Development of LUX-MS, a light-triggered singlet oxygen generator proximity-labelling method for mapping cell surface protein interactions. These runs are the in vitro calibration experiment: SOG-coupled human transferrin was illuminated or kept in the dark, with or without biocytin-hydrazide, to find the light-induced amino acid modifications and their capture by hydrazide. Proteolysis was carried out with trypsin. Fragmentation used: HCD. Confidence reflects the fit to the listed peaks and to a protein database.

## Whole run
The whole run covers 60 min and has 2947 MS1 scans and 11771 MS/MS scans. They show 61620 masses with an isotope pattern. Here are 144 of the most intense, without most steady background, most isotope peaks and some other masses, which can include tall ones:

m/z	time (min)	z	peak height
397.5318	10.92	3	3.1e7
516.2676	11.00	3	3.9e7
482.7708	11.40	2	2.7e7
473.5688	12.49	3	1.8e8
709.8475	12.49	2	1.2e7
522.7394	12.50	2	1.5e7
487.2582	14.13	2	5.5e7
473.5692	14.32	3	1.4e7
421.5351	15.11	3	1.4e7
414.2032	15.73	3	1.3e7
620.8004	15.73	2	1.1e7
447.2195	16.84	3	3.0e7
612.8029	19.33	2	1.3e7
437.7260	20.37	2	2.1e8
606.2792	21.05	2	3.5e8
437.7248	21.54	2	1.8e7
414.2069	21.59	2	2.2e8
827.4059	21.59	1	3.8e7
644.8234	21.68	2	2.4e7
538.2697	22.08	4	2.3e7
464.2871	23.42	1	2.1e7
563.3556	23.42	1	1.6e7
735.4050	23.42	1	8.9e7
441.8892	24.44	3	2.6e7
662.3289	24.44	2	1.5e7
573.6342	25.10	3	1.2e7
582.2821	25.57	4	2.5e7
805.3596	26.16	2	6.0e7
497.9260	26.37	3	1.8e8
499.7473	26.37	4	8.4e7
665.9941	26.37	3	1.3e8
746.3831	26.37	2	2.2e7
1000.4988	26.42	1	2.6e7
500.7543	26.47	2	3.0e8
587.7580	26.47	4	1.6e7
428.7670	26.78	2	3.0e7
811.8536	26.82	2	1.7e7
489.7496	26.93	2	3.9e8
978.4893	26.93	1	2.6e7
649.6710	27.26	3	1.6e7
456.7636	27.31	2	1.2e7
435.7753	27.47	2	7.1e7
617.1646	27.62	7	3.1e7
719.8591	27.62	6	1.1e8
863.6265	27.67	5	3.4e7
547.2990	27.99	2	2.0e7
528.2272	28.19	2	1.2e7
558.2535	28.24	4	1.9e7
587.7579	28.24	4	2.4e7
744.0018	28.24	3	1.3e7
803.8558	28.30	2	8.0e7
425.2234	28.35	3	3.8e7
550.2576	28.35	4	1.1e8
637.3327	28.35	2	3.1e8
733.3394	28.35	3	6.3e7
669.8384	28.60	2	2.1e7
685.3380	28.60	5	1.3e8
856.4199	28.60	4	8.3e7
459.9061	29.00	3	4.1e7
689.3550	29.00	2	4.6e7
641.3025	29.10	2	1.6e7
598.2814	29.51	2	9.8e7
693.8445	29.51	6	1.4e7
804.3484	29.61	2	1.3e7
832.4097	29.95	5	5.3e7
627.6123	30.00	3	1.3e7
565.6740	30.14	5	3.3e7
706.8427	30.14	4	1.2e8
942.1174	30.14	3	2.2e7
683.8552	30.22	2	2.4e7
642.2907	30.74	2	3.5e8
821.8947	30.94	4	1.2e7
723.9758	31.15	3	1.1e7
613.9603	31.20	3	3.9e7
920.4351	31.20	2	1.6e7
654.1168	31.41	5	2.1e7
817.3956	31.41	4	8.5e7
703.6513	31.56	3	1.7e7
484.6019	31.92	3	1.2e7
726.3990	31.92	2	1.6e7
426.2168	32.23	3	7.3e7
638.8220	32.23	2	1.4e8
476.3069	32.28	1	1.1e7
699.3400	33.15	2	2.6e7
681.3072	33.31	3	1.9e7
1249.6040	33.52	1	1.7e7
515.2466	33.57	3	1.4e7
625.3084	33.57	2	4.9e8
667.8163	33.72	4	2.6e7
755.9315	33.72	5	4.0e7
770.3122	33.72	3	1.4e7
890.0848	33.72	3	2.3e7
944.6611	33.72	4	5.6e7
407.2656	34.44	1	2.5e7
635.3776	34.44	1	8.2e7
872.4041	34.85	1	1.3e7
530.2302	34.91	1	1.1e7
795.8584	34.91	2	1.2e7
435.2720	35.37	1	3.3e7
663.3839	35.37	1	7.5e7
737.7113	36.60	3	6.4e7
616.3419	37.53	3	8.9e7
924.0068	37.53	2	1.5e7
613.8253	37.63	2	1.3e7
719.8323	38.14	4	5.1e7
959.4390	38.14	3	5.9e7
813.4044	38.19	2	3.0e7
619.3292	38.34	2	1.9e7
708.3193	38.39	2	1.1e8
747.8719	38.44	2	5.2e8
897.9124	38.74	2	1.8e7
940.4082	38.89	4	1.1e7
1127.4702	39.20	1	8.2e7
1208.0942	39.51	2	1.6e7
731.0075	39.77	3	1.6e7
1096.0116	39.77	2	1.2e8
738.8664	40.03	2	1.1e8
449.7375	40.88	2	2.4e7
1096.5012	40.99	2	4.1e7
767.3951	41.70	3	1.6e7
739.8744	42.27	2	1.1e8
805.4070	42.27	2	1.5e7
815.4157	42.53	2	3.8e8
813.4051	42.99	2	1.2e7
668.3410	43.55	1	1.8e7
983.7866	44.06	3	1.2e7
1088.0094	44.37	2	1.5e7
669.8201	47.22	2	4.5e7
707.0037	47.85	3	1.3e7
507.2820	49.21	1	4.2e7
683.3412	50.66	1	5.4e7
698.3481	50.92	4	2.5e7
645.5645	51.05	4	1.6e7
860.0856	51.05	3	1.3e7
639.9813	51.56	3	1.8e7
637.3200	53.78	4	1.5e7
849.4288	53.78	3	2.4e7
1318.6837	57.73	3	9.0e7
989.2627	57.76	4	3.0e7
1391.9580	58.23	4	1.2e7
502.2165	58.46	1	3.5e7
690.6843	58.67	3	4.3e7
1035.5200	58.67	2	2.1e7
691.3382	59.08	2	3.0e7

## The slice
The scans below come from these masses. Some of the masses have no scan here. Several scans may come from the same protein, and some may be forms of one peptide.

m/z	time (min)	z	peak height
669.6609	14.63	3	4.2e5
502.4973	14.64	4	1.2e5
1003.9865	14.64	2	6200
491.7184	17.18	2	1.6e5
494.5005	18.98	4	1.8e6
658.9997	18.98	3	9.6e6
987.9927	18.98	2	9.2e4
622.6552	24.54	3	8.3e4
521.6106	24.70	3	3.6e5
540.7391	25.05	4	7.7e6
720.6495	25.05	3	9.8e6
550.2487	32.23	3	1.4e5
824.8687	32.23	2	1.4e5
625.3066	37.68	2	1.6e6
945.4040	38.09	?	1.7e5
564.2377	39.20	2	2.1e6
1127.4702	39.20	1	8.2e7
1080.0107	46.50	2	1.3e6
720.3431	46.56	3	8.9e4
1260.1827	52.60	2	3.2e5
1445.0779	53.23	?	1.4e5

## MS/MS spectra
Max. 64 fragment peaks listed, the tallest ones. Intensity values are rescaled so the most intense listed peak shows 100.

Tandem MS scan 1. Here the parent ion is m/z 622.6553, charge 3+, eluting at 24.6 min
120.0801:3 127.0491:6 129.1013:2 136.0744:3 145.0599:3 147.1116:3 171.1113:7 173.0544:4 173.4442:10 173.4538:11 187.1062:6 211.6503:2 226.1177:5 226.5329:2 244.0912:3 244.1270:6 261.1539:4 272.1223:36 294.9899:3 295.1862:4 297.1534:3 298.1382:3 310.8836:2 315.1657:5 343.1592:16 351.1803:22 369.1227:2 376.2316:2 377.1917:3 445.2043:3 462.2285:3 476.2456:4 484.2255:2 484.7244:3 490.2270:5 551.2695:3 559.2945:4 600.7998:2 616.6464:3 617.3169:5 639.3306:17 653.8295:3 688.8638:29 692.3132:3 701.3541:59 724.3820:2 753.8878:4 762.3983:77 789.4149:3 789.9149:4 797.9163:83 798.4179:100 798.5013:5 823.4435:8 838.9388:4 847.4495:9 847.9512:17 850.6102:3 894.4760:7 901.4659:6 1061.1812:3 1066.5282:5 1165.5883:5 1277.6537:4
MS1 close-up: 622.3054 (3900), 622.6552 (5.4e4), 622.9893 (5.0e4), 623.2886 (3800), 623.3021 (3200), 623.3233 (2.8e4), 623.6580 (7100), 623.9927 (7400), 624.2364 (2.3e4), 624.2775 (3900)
Ion assignments: [(147.1116, "y1+ +K"), (261.1539, "y3+ +GG"), (476.2456, "y5+ +NT"), (701.3541, "y7+ +PQ"), (351.1803, "y7++"), (901.4659, "y9+ +TV"), (1277.6537, "y12+ +KHQ[-17.0265]"), (639.3306, "y12++"), (688.8638, "y13++ +V"), (762.3983, "y14++ +F"), (797.9163, "y15++ +A"), (847.4495, "y16++ +V"), (173.0544, "b2+ +GD"), (272.1223, "b3+ +V"), (343.1592, "b4+ +A"), (490.2270, "b5+ +F"), (1066.5282, "b10+"), (1165.5883, "b11+ +V"), (129.1013, "y1-H2O+"), (187.1062, "y2-NH3+"), (753.8878, "y14-NH3++"), (838.9388, "y16-NH3++"), (145.0599, "a2+"), (244.1270, "a3+"), (315.1657, "a4+"), (462.2285, "a5+"), (616.6464, "precursor-H2O+++"), (171.1113, "int. VA"), (226.1177, "int. PQ"), (377.1917, "int. KHQ[-17.0265]"), (120.0801, "immonium F"), (798.4179, "y15++ M+1"), (847.9512, "y16++ M+1")]
Match: GDVAFVKHQ[-17.0265]TVPQNTGGK (70%)
Source protein: Serotransferrin (TF, P02787), if the peptide is right

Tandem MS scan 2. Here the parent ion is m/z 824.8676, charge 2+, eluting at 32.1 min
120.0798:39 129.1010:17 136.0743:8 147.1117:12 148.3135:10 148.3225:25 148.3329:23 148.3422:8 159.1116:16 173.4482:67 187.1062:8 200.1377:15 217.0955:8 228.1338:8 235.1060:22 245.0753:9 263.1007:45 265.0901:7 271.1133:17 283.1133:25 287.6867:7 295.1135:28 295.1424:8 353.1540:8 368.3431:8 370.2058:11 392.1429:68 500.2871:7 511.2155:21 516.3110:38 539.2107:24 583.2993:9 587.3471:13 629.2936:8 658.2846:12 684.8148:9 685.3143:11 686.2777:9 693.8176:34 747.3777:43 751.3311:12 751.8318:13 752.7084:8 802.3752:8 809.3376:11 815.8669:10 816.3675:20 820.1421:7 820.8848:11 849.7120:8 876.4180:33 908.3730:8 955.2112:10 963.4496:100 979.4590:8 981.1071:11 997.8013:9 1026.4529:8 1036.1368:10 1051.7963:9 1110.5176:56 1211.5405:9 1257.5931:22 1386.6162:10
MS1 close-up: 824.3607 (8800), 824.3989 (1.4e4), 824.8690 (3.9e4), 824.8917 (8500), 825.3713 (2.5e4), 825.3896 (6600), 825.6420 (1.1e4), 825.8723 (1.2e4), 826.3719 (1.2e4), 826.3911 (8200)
Ion assignments: [(147.1117, "y1+ +K"), (516.3110, "y5+"), (587.3471, "y6+ +A"), (747.3777, "y8+ +GC"), (876.4180, "y9+ +E"), (963.4496, "y10+ +S"), (1110.5176, "y11+ +F"), (1257.5931, "y12+ +F"), (629.2936, "y12++"), (1386.6162, "y13+ +E"), (693.8176, "y13++"), (751.3311, "y14++ +D"), (263.1007, "b2+ +FD"), (392.1429, "b3+ +E"), (539.2107, "b4+ +F"), (686.2777, "b5+ +F"), (129.1010, "y1-H2O+"), (684.8148, "y13-H2O++"), (235.1060, "a2+"), (511.2155, "a4+"), (658.2846, "a5+"), (245.0753, "int. DE"), (295.1424, "int. FF"), (370.2058, "int. PGSK"), (120.0798, "immonium F"), (685.3143, "y13-H2O++ M+1"), (751.8318, "y14++ M+1")]
Match: FDEFFSEGCAPGSKK (99%)
Source protein: Serotransferrin (TF, P02787)

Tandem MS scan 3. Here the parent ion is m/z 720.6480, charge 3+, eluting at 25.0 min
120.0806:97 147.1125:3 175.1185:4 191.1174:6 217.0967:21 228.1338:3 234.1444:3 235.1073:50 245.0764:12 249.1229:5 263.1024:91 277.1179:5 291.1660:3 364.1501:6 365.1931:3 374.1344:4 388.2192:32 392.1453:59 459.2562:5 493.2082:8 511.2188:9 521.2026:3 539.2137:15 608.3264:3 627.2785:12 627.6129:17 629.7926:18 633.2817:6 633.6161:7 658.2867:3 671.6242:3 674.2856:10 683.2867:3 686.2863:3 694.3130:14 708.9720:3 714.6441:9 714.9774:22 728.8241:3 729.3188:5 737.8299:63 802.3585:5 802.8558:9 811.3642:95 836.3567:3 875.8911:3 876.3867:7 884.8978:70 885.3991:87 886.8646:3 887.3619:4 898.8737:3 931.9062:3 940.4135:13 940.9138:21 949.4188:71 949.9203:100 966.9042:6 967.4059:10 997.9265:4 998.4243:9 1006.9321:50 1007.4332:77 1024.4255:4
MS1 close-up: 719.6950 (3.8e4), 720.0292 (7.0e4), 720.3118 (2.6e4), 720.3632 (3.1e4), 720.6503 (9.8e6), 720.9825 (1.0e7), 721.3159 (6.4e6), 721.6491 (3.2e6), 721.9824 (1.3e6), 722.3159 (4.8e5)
Ion assignments: none made
Match: not identified

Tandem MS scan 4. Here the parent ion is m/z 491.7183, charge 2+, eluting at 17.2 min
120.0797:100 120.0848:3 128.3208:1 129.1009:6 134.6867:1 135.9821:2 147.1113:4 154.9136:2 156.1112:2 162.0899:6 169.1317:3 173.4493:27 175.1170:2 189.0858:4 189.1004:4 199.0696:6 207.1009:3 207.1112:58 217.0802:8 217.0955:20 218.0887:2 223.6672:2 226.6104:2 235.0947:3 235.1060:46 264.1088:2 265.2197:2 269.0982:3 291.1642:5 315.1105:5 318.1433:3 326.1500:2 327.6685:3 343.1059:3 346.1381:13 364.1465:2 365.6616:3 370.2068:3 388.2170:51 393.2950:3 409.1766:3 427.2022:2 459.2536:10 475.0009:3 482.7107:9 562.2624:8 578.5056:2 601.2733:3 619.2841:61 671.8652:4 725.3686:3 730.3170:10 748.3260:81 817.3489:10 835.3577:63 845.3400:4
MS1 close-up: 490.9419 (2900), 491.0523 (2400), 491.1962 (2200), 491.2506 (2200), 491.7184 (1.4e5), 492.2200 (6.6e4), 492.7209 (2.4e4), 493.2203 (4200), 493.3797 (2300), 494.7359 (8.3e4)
Ion assignments: [(147.1113, "y1+ +K"), (291.1642, "y3+ +GS"), (388.2170, "y4+ +P"), (459.2536, "y5+ +A"), (562.2624, "y6+ +C"), (619.2841, "y7+ +G"), (748.3260, "y8+ +E"), (835.3577, "y9+ +S"), (235.1060, "b2+ +FS"), (364.1465, "b3+ +E"), (129.1009, "y1-H2O+"), (370.2068, "y4-H2O+"), (601.2733, "y7-H2O+"), (730.3170, "y8-H2O+"), (365.6616, "y8-H2O++"), (817.3489, "y9-H2O+"), (409.1766, "y9-H2O++"), (217.0955, "b2-H2O+"), (346.1381, "b3-H2O+"), (207.1112, "a2+"), (482.7107, "precursor-H2O++"), (189.0858, "int. SE-CO"), (199.0696, "int. SE-H2O"), (217.0802, "int. SE"), (120.0797, "immonium F")]
Match: FSEGCAPGSK (99%)
Source protein: Serotransferrin (TF, P02787)

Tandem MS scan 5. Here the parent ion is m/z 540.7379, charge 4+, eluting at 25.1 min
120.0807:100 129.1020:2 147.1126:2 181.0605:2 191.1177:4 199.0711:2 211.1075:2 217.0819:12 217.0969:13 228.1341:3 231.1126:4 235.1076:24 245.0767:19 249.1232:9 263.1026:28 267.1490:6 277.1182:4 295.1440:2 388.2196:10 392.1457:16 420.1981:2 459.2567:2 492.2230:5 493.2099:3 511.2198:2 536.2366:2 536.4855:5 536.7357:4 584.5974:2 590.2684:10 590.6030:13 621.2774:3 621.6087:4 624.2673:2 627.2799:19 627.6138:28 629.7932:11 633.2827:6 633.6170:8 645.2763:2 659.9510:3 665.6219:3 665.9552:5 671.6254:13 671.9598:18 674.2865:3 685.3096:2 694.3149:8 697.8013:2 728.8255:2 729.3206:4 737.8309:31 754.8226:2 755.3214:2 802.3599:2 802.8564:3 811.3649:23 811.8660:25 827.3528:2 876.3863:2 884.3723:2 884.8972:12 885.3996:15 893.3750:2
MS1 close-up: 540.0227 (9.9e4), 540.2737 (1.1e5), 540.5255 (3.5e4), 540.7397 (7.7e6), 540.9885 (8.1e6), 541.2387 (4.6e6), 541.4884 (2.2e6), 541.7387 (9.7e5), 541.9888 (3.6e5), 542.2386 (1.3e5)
Ion assignments: [(147.1126, "y1+ +K"), (388.2196, "y4+ +PGS"), (459.2567, "y5+ +A"), (228.1341, "b2+ +IN"), (129.1020, "y1-H2O+"), (211.1075, "b2-NH3+"), (884.3723, "b7-H2O+"), (697.8013, "b11-H2O++"), (536.2366, "precursor-H2O++++"), (536.4855, "precursor-NH3++++"), (392.1457, "int. FDE"), (511.2198, "int. EFFS"), (120.0807, "immonium F"), (536.7357, "precursor-NH3++++ M+1")]
Match: INH[+15.9949]CRFDEFFSEGCAPGSK (30%)
Source protein: Serotransferrin (TF, P02787), if the peptide is right

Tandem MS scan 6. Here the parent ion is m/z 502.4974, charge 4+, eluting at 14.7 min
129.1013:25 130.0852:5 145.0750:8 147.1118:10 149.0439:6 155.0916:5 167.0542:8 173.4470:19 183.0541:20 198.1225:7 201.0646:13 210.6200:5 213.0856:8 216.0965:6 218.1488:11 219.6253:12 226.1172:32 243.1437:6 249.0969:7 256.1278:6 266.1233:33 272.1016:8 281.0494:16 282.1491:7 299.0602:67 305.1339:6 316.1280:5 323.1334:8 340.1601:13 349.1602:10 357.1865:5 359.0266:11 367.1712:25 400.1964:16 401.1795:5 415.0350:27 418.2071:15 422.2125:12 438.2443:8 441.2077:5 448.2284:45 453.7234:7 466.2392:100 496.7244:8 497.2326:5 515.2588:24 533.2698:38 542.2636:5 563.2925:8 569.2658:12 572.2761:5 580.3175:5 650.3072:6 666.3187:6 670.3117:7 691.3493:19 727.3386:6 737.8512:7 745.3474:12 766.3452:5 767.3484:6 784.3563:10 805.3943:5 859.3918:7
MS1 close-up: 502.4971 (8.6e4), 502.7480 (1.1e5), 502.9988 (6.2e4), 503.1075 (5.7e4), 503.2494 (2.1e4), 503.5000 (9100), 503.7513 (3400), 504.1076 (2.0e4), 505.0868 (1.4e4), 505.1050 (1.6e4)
Ion assignments: [(147.1118, "y1+ +K"), (218.1488, "y2+ +A"), (533.2698, "y4+ +PW[+31.9898]"), (745.3474, "y6+ +PD"), (859.3918, "y7+ +N"), (266.1233, "b2+ +HQ"), (367.1712, "b3+ +T"), (466.2392, "b4+ +V"), (563.2925, "b5+ +P"), (282.1491, "b5++"), (691.3493, "b6+ +Q"), (805.3943, "b7+ +N"), (453.7234, "b8++ +T"), (737.8512, "b14++"), (129.1013, "y1-H2O+"), (130.0852, "y1-NH3+"), (418.2071, "y3-H2O+"), (515.2588, "y4-H2O+"), (727.3386, "y6-H2O+"), (542.2636, "y10-H2O++"), (249.0969, "b2-NH3+"), (349.1602, "b3-H2O+"), (448.2284, "b4-H2O+"), (438.2443, "a4+"), (198.1225, "int. PQ-CO"), (213.0856, "int. PD"), (216.0965, "int. NT"), (226.1172, "int. PQ"), (243.1437, "int. KN"), (316.1280, "int. PW[+31.9898]"), (340.1601, "int. PQN"), (357.1865, "int. GGKN"), (401.1795, "int. QNTG"), (441.2077, "int. PQNT")]
Match: HQTVPQNTGGKNPDPW[+31.9898]AK (90%)
Source protein: Serotransferrin (TF, P02787)

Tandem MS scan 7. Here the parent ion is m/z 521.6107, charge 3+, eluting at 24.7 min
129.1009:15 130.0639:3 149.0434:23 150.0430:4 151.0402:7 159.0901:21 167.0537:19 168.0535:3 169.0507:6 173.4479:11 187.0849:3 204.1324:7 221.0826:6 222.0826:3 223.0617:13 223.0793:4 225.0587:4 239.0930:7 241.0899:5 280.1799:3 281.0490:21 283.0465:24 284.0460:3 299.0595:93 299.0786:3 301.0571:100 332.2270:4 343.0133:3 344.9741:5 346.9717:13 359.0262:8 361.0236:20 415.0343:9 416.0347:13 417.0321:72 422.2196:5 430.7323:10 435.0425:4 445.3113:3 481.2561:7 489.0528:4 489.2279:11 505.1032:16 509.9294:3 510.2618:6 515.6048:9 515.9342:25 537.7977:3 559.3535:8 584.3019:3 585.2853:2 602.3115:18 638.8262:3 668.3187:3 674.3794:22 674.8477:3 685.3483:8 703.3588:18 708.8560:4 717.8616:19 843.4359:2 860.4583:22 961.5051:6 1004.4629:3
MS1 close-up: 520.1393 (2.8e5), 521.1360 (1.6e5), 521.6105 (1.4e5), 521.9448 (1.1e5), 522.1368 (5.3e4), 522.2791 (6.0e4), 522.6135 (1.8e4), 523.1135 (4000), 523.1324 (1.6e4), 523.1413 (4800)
Ion assignments: [(204.1324, "y2+ +GK"), (332.2270, "y3+ +K"), (445.3113, "y4+ +L"), (559.3535, "y5+ +N"), (280.1799, "y5++"), (674.3794, "y6+ +D"), (860.4583, "y7+ +W"), (430.7323, "y7++"), (961.5051, "y8+ +T"), (481.2561, "y8++"), (537.7977, "y9++ +L"), (638.8262, "y11++ +SD"), (717.8616, "y13++ +SA"), (489.2279, "b5+"), (602.3115, "b6+ +L"), (703.3588, "b7+ +T"), (1004.4629, "b9+ +WD"), (708.8560, "b13++"), (129.1009, "y1-H2O+"), (843.4359, "y7-NH3+"), (422.2196, "y7-NH3++"), (584.3019, "b6-H2O+"), (585.2853, "b6-NH3+"), (685.3483, "b7-H2O+"), (515.6048, "precursor-H2O+++"), (515.9342, "precursor-NH3+++"), (159.0901, "immonium W")]
Match: KSASDLTWDNLKGK (99%)
Source protein: Serotransferrin (TF, P02787)

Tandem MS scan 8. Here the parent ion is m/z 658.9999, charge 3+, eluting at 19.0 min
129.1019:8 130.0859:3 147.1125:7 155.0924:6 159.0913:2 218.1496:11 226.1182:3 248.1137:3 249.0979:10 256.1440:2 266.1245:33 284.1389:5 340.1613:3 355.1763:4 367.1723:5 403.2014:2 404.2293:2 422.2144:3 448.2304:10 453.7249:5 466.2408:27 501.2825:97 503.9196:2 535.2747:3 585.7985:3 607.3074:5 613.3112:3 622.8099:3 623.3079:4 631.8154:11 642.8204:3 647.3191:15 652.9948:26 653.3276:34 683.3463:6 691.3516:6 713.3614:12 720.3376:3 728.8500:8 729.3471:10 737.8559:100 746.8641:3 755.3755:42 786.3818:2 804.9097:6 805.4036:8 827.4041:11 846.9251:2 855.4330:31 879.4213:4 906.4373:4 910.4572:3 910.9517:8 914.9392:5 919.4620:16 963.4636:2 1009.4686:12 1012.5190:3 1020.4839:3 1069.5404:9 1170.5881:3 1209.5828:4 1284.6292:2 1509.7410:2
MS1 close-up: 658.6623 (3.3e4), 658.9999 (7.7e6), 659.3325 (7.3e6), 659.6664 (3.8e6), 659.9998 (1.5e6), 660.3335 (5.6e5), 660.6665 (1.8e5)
Relative to scan 6, the neutral mass is about 31.98 Da lighter. Recurring here: that scan's b2+, b3+, b4+, b6+, b8++, b14++, y1+ and y2+. Shifted by that mass: that scan's y4+ to 501.2825, y6+ to 713.3614, y7+ to 827.4041.
Ion assignments: [(147.1125, "y1+ +K"), (218.1496, "y2+ +A"), (404.2293, "y3+ +W"), (501.2825, "y4+ +P"), (713.3614, "y6+ +PD"), (827.4041, "y7+ +N"), (1012.5190, "y9+ +GK"), (1069.5404, "y10+ +G"), (535.2747, "y10++"), (1170.5881, "y11+ +T"), (585.7985, "y11++"), (1284.6292, "y12+ +N"), (642.8204, "y12++"), (1509.7410, "y14+ +PQ"), (755.3755, "y14++"), (804.9097, "y15++ +V"), (855.4330, "y16++ +T"), (919.4620, "y17++ +Q"), (613.3112, "y17+++"), (266.1245, "b2+ +HQ"), (367.1723, "b3+ +T"), (466.2408, "b4+ +V"), (691.3516, "b6+ +PQ"), (403.2014, "b7++ +N"), (906.4373, "b8+ +T"), (453.7249, "b8++"), (963.4636, "b9+ +G"), (1020.4839, "b10+ +G"), (631.8154, "b12++ +KN"), (737.8559, "b14++ +PD"), (786.3818, "b15++ +P"), (879.4213, "b16++ +W"), (914.9392, "b17++ +A"), (129.1019, "y1-H2O+"), (130.0859, "y1-NH3+"), (746.8641, "y14-NH3++"), (846.9251, "y16-NH3++"), (910.4572, "y17-H2O++"), (910.9517, "y17-NH3++"), (248.1137, "b2-H2O+"), (249.0979, "b2-NH3+"), (448.2304, "b4-H2O+"), (622.8099, "b12-H2O++"), (623.3079, "b12-NH3++"), (728.8500, "b14-H2O++"), (729.3471, "b14-NH3++"), (652.9948, "precursor-H2O+++"), (653.3276, "precursor-NH3+++"), (226.1182, "int. PQ"), (256.1440, "int. PW-CO"), (284.1389, "int. PW"), (340.1613, "int. PQN"), (355.1763, "int. PWA"), (159.0913, "immonium W")]
Match: HQTVPQNTGGKNPDPWAK (99%)
Source protein: Serotransferrin (TF, P02787)

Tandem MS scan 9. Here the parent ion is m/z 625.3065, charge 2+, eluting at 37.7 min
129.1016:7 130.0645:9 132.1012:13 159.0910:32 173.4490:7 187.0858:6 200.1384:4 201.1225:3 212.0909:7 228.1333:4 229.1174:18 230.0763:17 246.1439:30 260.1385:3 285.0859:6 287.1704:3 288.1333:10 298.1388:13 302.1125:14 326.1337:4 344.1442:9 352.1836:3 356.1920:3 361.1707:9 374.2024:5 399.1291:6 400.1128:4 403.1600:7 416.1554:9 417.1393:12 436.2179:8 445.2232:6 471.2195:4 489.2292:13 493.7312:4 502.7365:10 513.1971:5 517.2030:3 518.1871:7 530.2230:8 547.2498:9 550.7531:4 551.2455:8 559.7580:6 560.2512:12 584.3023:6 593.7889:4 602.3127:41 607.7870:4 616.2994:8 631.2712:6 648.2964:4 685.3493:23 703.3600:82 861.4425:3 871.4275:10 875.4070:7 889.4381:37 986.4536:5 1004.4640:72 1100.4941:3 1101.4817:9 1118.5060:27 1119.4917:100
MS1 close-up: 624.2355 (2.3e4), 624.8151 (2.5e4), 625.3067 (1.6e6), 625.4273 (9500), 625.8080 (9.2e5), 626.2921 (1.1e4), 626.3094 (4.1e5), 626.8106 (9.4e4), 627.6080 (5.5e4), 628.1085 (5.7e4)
Relative to scan 7, the neutral mass is about 313.21 Da lighter. The peaks in common include that scan's b5+, b6+, b7+ and b9+. Shifted by that mass: that scan's y4+ to 132.1012 (y1+ here), y5+ to 246.1439 (y2+ here), y6+ to 361.1707 (y3+ here), y7+ to 547.2498 (y4+ here), y8+ to 648.2964 (y5+ here).
Ion assignments: [(132.1012, "y1+ +L"), (246.1439, "y2+ +N"), (361.1707, "y3+ +D"), (547.2498, "y4+ +W"), (648.2964, "y5+ +T"), (287.1704, "b3+ +KSA"), (374.2024, "b4+ +S"), (489.2292, "b5+ +D"), (602.3127, "b6+ +L"), (703.3600, "b7+ +T"), (352.1836, "b7++"), (889.4381, "b8+ +W"), (445.2232, "b8++"), (1004.4640, "b9+ +D"), (502.7365, "b9++"), (1118.5060, "b10+ +N"), (559.7580, "b10++"), (228.1333, "y2-H2O+"), (229.1174, "y2-NH3+"), (344.1442, "y3-NH3+"), (530.2230, "y4-NH3+"), (631.2712, "y5-NH3+"), (356.1920, "b4-H2O+"), (471.2195, "b5-H2O+"), (584.3023, "b6-H2O+"), (685.3493, "b7-H2O+"), (871.4275, "b8-H2O+"), (436.2179, "b8-H2O++"), (986.4536, "b9-H2O+"), (493.7312, "b9-H2O++"), (1100.4941, "b10-H2O+"), (1101.4817, "b10-NH3+"), (550.7531, "b10-H2O++"), (551.2455, "b10-NH3++"), (861.4425, "a8+"), (616.2994, "precursor-H2O++"), (230.0763, "int. DN"), (260.1385, "int. TW-CO"), (288.1333, "int. TW"), (302.1125, "int. WD"), (403.1600, "int. TWD"), (416.1554, "int. WDN"), (517.2030, "int. TWDN"), (159.0910, "immonium W")]
Match: KSASDLTWDNL (99%)
Source protein: Serotransferrin (TF, P02787)

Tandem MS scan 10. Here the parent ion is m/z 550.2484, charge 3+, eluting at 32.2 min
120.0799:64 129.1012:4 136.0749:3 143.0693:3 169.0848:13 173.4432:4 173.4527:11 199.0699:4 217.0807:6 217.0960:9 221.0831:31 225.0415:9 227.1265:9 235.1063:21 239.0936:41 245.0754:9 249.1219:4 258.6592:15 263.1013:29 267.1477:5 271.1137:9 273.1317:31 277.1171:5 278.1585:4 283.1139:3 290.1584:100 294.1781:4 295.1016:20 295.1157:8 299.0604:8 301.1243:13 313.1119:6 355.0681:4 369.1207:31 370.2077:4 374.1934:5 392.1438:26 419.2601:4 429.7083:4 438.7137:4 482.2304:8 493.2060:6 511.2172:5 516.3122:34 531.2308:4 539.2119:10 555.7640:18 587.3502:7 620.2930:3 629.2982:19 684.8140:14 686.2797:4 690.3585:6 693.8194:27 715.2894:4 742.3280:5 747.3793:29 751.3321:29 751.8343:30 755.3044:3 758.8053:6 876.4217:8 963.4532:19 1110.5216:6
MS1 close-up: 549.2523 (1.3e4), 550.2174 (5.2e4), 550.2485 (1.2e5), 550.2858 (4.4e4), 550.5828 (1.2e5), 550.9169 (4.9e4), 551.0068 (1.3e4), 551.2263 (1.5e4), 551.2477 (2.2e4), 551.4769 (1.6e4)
Same neutral mass as scan 2, in a different charge state and at about the same time. Shared peaks include that scan's y6+, y8+, y9+, y10+, y11+, y12++, y13++ and y14++.
Ion assignments: [(419.2601, "y4+"), (516.3122, "y5+ +P"), (258.6592, "y5++"), (587.3502, "y6+ +A"), (294.1781, "y6++"), (690.3585, "y7+ +C"), (747.3793, "y8+ +G"), (374.1934, "y8++"), (876.4217, "y9+ +E"), (438.7137, "y9++"), (963.4532, "y10+ +S"), (482.2304, "y10++"), (1110.5216, "y11+ +F"), (555.7640, "y11++"), (629.2982, "y12++ +F"), (693.8194, "y13++ +E"), (751.3321, "y14++ +D"), (263.1013, "b2+ +FD"), (392.1438, "b3+ +E"), (539.2119, "b4+ +F"), (686.2797, "b5+ +F"), (129.1012, "y1-H2O+"), (429.7083, "y9-H2O++"), (620.2930, "y12-H2O++"), (684.8140, "y13-H2O++"), (742.3280, "y14-H2O++"), (755.3044, "b6-H2O+"), (235.1063, "a2+"), (511.2172, "a4+"), (199.0699, "int. SE-H2O"), (217.0807, "int. SE"), (245.0754, "int. DE"), (249.1219, "int. EF-CO"), (277.1171, "int. EF"), (370.2077, "int. PGSK"), (120.0799, "immonium F"), (751.8343, "y14++ M+1")]
Match: FDEFFSEGCAPGSKK (99%)
Source protein: Serotransferrin (TF, P02787)

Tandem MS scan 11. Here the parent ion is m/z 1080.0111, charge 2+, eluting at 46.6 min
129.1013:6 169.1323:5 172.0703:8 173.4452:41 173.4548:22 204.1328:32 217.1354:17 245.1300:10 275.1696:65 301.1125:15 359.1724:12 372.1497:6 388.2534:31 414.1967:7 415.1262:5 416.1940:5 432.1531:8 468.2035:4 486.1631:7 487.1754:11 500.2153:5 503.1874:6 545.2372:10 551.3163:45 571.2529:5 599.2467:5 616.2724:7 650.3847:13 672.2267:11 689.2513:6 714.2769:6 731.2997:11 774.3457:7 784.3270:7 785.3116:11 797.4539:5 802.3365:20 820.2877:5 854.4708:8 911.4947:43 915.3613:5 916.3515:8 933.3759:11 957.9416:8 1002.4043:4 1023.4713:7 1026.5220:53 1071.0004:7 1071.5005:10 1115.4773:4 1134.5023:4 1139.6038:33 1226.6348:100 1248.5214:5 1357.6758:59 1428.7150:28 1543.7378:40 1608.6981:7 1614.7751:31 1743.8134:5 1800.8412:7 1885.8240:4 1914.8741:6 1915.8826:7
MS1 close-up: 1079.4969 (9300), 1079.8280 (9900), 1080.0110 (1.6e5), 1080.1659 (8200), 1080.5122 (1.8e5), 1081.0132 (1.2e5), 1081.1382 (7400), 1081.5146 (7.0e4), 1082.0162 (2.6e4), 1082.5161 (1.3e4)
Ion assignments: [(204.1328, "y2+ +GK"), (275.1696, "y3+ +A"), (388.2534, "y4+ +I"), (551.3163, "y5+ +Y"), (650.3847, "y6+ +V"), (797.4539, "y7+ +F"), (854.4708, "y8+ +G"), (911.4947, "y9+ +G"), (1026.5220, "y10+ +D"), (1139.6038, "y11+ +L"), (1226.6348, "y12+ +S"), (1357.6758, "y13+ +M"), (1428.7150, "y14+ +A"), (1543.7378, "y15+ +D"), (1614.7751, "y16+ +A"), (1743.8134, "y17+ +E"), (1800.8412, "y18+ +G"), (1914.8741, "y19+ +N"), (957.9416, "y19++"), (1023.4713, "y20++ +M"), (245.1300, "b2+ +IM"), (359.1724, "b3+ +N"), (416.1940, "b4+ +G"), (545.2372, "b5+ +E"), (616.2724, "b6+ +A"), (731.2997, "b7+ +D"), (802.3365, "b8+ +A"), (933.3759, "b9+ +M"), (1248.5214, "b12+ +SLD"), (1608.6981, "b16+"), (129.1013, "y1-H2O+"), (599.2467, "b6-NH3+"), (714.2769, "b7-NH3+"), (784.3270, "b8-H2O+"), (785.3116, "b8-NH3+"), (915.3613, "b9-H2O+"), (916.3515, "b9-NH3+"), (1002.4043, "b10-H2O+"), (1115.4773, "b11-H2O+"), (217.1354, "a2+"), (774.3457, "a8+"), (1071.0004, "precursor-H2O++"), (1071.5005, "precursor-NH3++"), (172.0703, "int. NG"), (301.1125, "int. NGE"), (372.1497, "int. NGEA"), (432.1531, "int. MNGE"), (1915.8826, "y19+ M+1")]
Match: IMNGEADAMSLDGGFVYIAGK (99%)
Source protein: Serotransferrin (TF, P02787)

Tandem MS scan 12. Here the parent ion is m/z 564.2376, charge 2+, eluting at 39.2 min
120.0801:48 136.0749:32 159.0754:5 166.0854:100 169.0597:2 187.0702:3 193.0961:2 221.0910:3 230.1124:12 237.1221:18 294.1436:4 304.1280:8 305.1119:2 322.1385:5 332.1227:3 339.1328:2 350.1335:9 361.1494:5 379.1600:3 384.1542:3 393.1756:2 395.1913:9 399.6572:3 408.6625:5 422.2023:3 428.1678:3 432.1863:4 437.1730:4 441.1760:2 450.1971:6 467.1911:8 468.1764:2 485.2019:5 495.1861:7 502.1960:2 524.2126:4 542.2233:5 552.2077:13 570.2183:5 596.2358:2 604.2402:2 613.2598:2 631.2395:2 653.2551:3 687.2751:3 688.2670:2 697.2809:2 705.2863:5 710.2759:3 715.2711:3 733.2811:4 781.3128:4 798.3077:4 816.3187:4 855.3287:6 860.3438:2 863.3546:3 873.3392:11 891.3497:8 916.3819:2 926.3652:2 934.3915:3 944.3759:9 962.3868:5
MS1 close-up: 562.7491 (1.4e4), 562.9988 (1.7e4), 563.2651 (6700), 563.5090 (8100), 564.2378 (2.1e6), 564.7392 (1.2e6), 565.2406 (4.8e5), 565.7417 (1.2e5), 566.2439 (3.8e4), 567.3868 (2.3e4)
Ion assignments: [(166.0854, "y1+ +F"), (237.1221, "y2+ +A"), (294.1436, "y3+ +G"), (395.1913, "y4+ +T"), (187.0702, "b2+ +EG"), (350.1335, "b3+ +Y"), (570.2183, "b5+ +YG"), (733.2811, "b6+ +Y"), (891.3497, "b8+ +TG"), (962.3868, "b9+ +A"), (169.0597, "b2-H2O+"), (332.1227, "b3-H2O+"), (495.1861, "b4-H2O+"), (552.2077, "b5-H2O+"), (715.2711, "b6-H2O+"), (816.3187, "b7-H2O+"), (873.3392, "b8-H2O+"), (944.3759, "b9-H2O+"), (159.0754, "a2+"), (322.1385, "a3+"), (542.2233, "a5+"), (705.2863, "a6+"), (863.3546, "a8+"), (934.3915, "a9+"), (193.0961, "int. GY-CO"), (221.0910, "int. GY"), (230.1124, "int. TGA"), (379.1600, "int. GYTG"), (384.1542, "int. GYY"), (393.1756, "int. YTGA"), (441.1760, "int. GYYG"), (485.2019, "int. YGYT"), (120.0801, "immonium F"), (136.0749, "immonium Y")]
Match: EGYYGYTGAF (99%)
Source protein: Serotransferrin (TF, P02787)

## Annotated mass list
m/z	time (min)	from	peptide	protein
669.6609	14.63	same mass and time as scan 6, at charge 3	HQTVPQNTGGKNPDPW[+31.9898]AK	TF
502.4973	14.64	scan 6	HQTVPQNTGGKNPDPW[+31.9898]AK	TF
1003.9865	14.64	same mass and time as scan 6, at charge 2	HQTVPQNTGGKNPDPW[+31.9898]AK	TF
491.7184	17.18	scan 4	FSEGCAPGSK	TF
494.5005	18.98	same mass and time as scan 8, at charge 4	HQTVPQNTGGKNPDPWAK	TF
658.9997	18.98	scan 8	HQTVPQNTGGKNPDPWAK	TF
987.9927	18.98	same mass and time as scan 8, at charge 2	HQTVPQNTGGKNPDPWAK	TF
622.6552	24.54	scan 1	GDVAFVKHQ[-17.0265]TVPQNTGGK (uncertain)	TF, if the peptide is right
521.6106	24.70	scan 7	KSASDLTWDNLKGK	TF
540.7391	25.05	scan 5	INH[+15.9949]CRFDEFFSEGCAPGSK (only a guess)	TF, if the peptide is right
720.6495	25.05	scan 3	unlabelled	-
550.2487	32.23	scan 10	FDEFFSEGCAPGSKK	TF
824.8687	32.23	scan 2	FDEFFSEGCAPGSKK	TF
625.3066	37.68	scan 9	KSASDLTWDNL	TF
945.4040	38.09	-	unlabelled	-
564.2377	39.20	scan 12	EGYYGYTGAF	TF
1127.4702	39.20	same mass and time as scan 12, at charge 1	EGYYGYTGAF	TF
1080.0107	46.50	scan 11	IMNGEADAMSLDGGFVYIAGK	TF
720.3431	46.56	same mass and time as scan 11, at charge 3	IMNGEADAMSLDGGFVYIAGK	TF
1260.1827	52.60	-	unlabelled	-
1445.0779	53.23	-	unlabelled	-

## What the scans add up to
- Scans 2, 4, 6, 7, 8, 9, 10, 11 and 12: 7 peptides of Serotransferrin (TF, P02787). These scans cover residues 400-420, 453-466, 495-509, 531-540 and 554-571 of its 698 residues. Scans 1 and 5 may belong here too.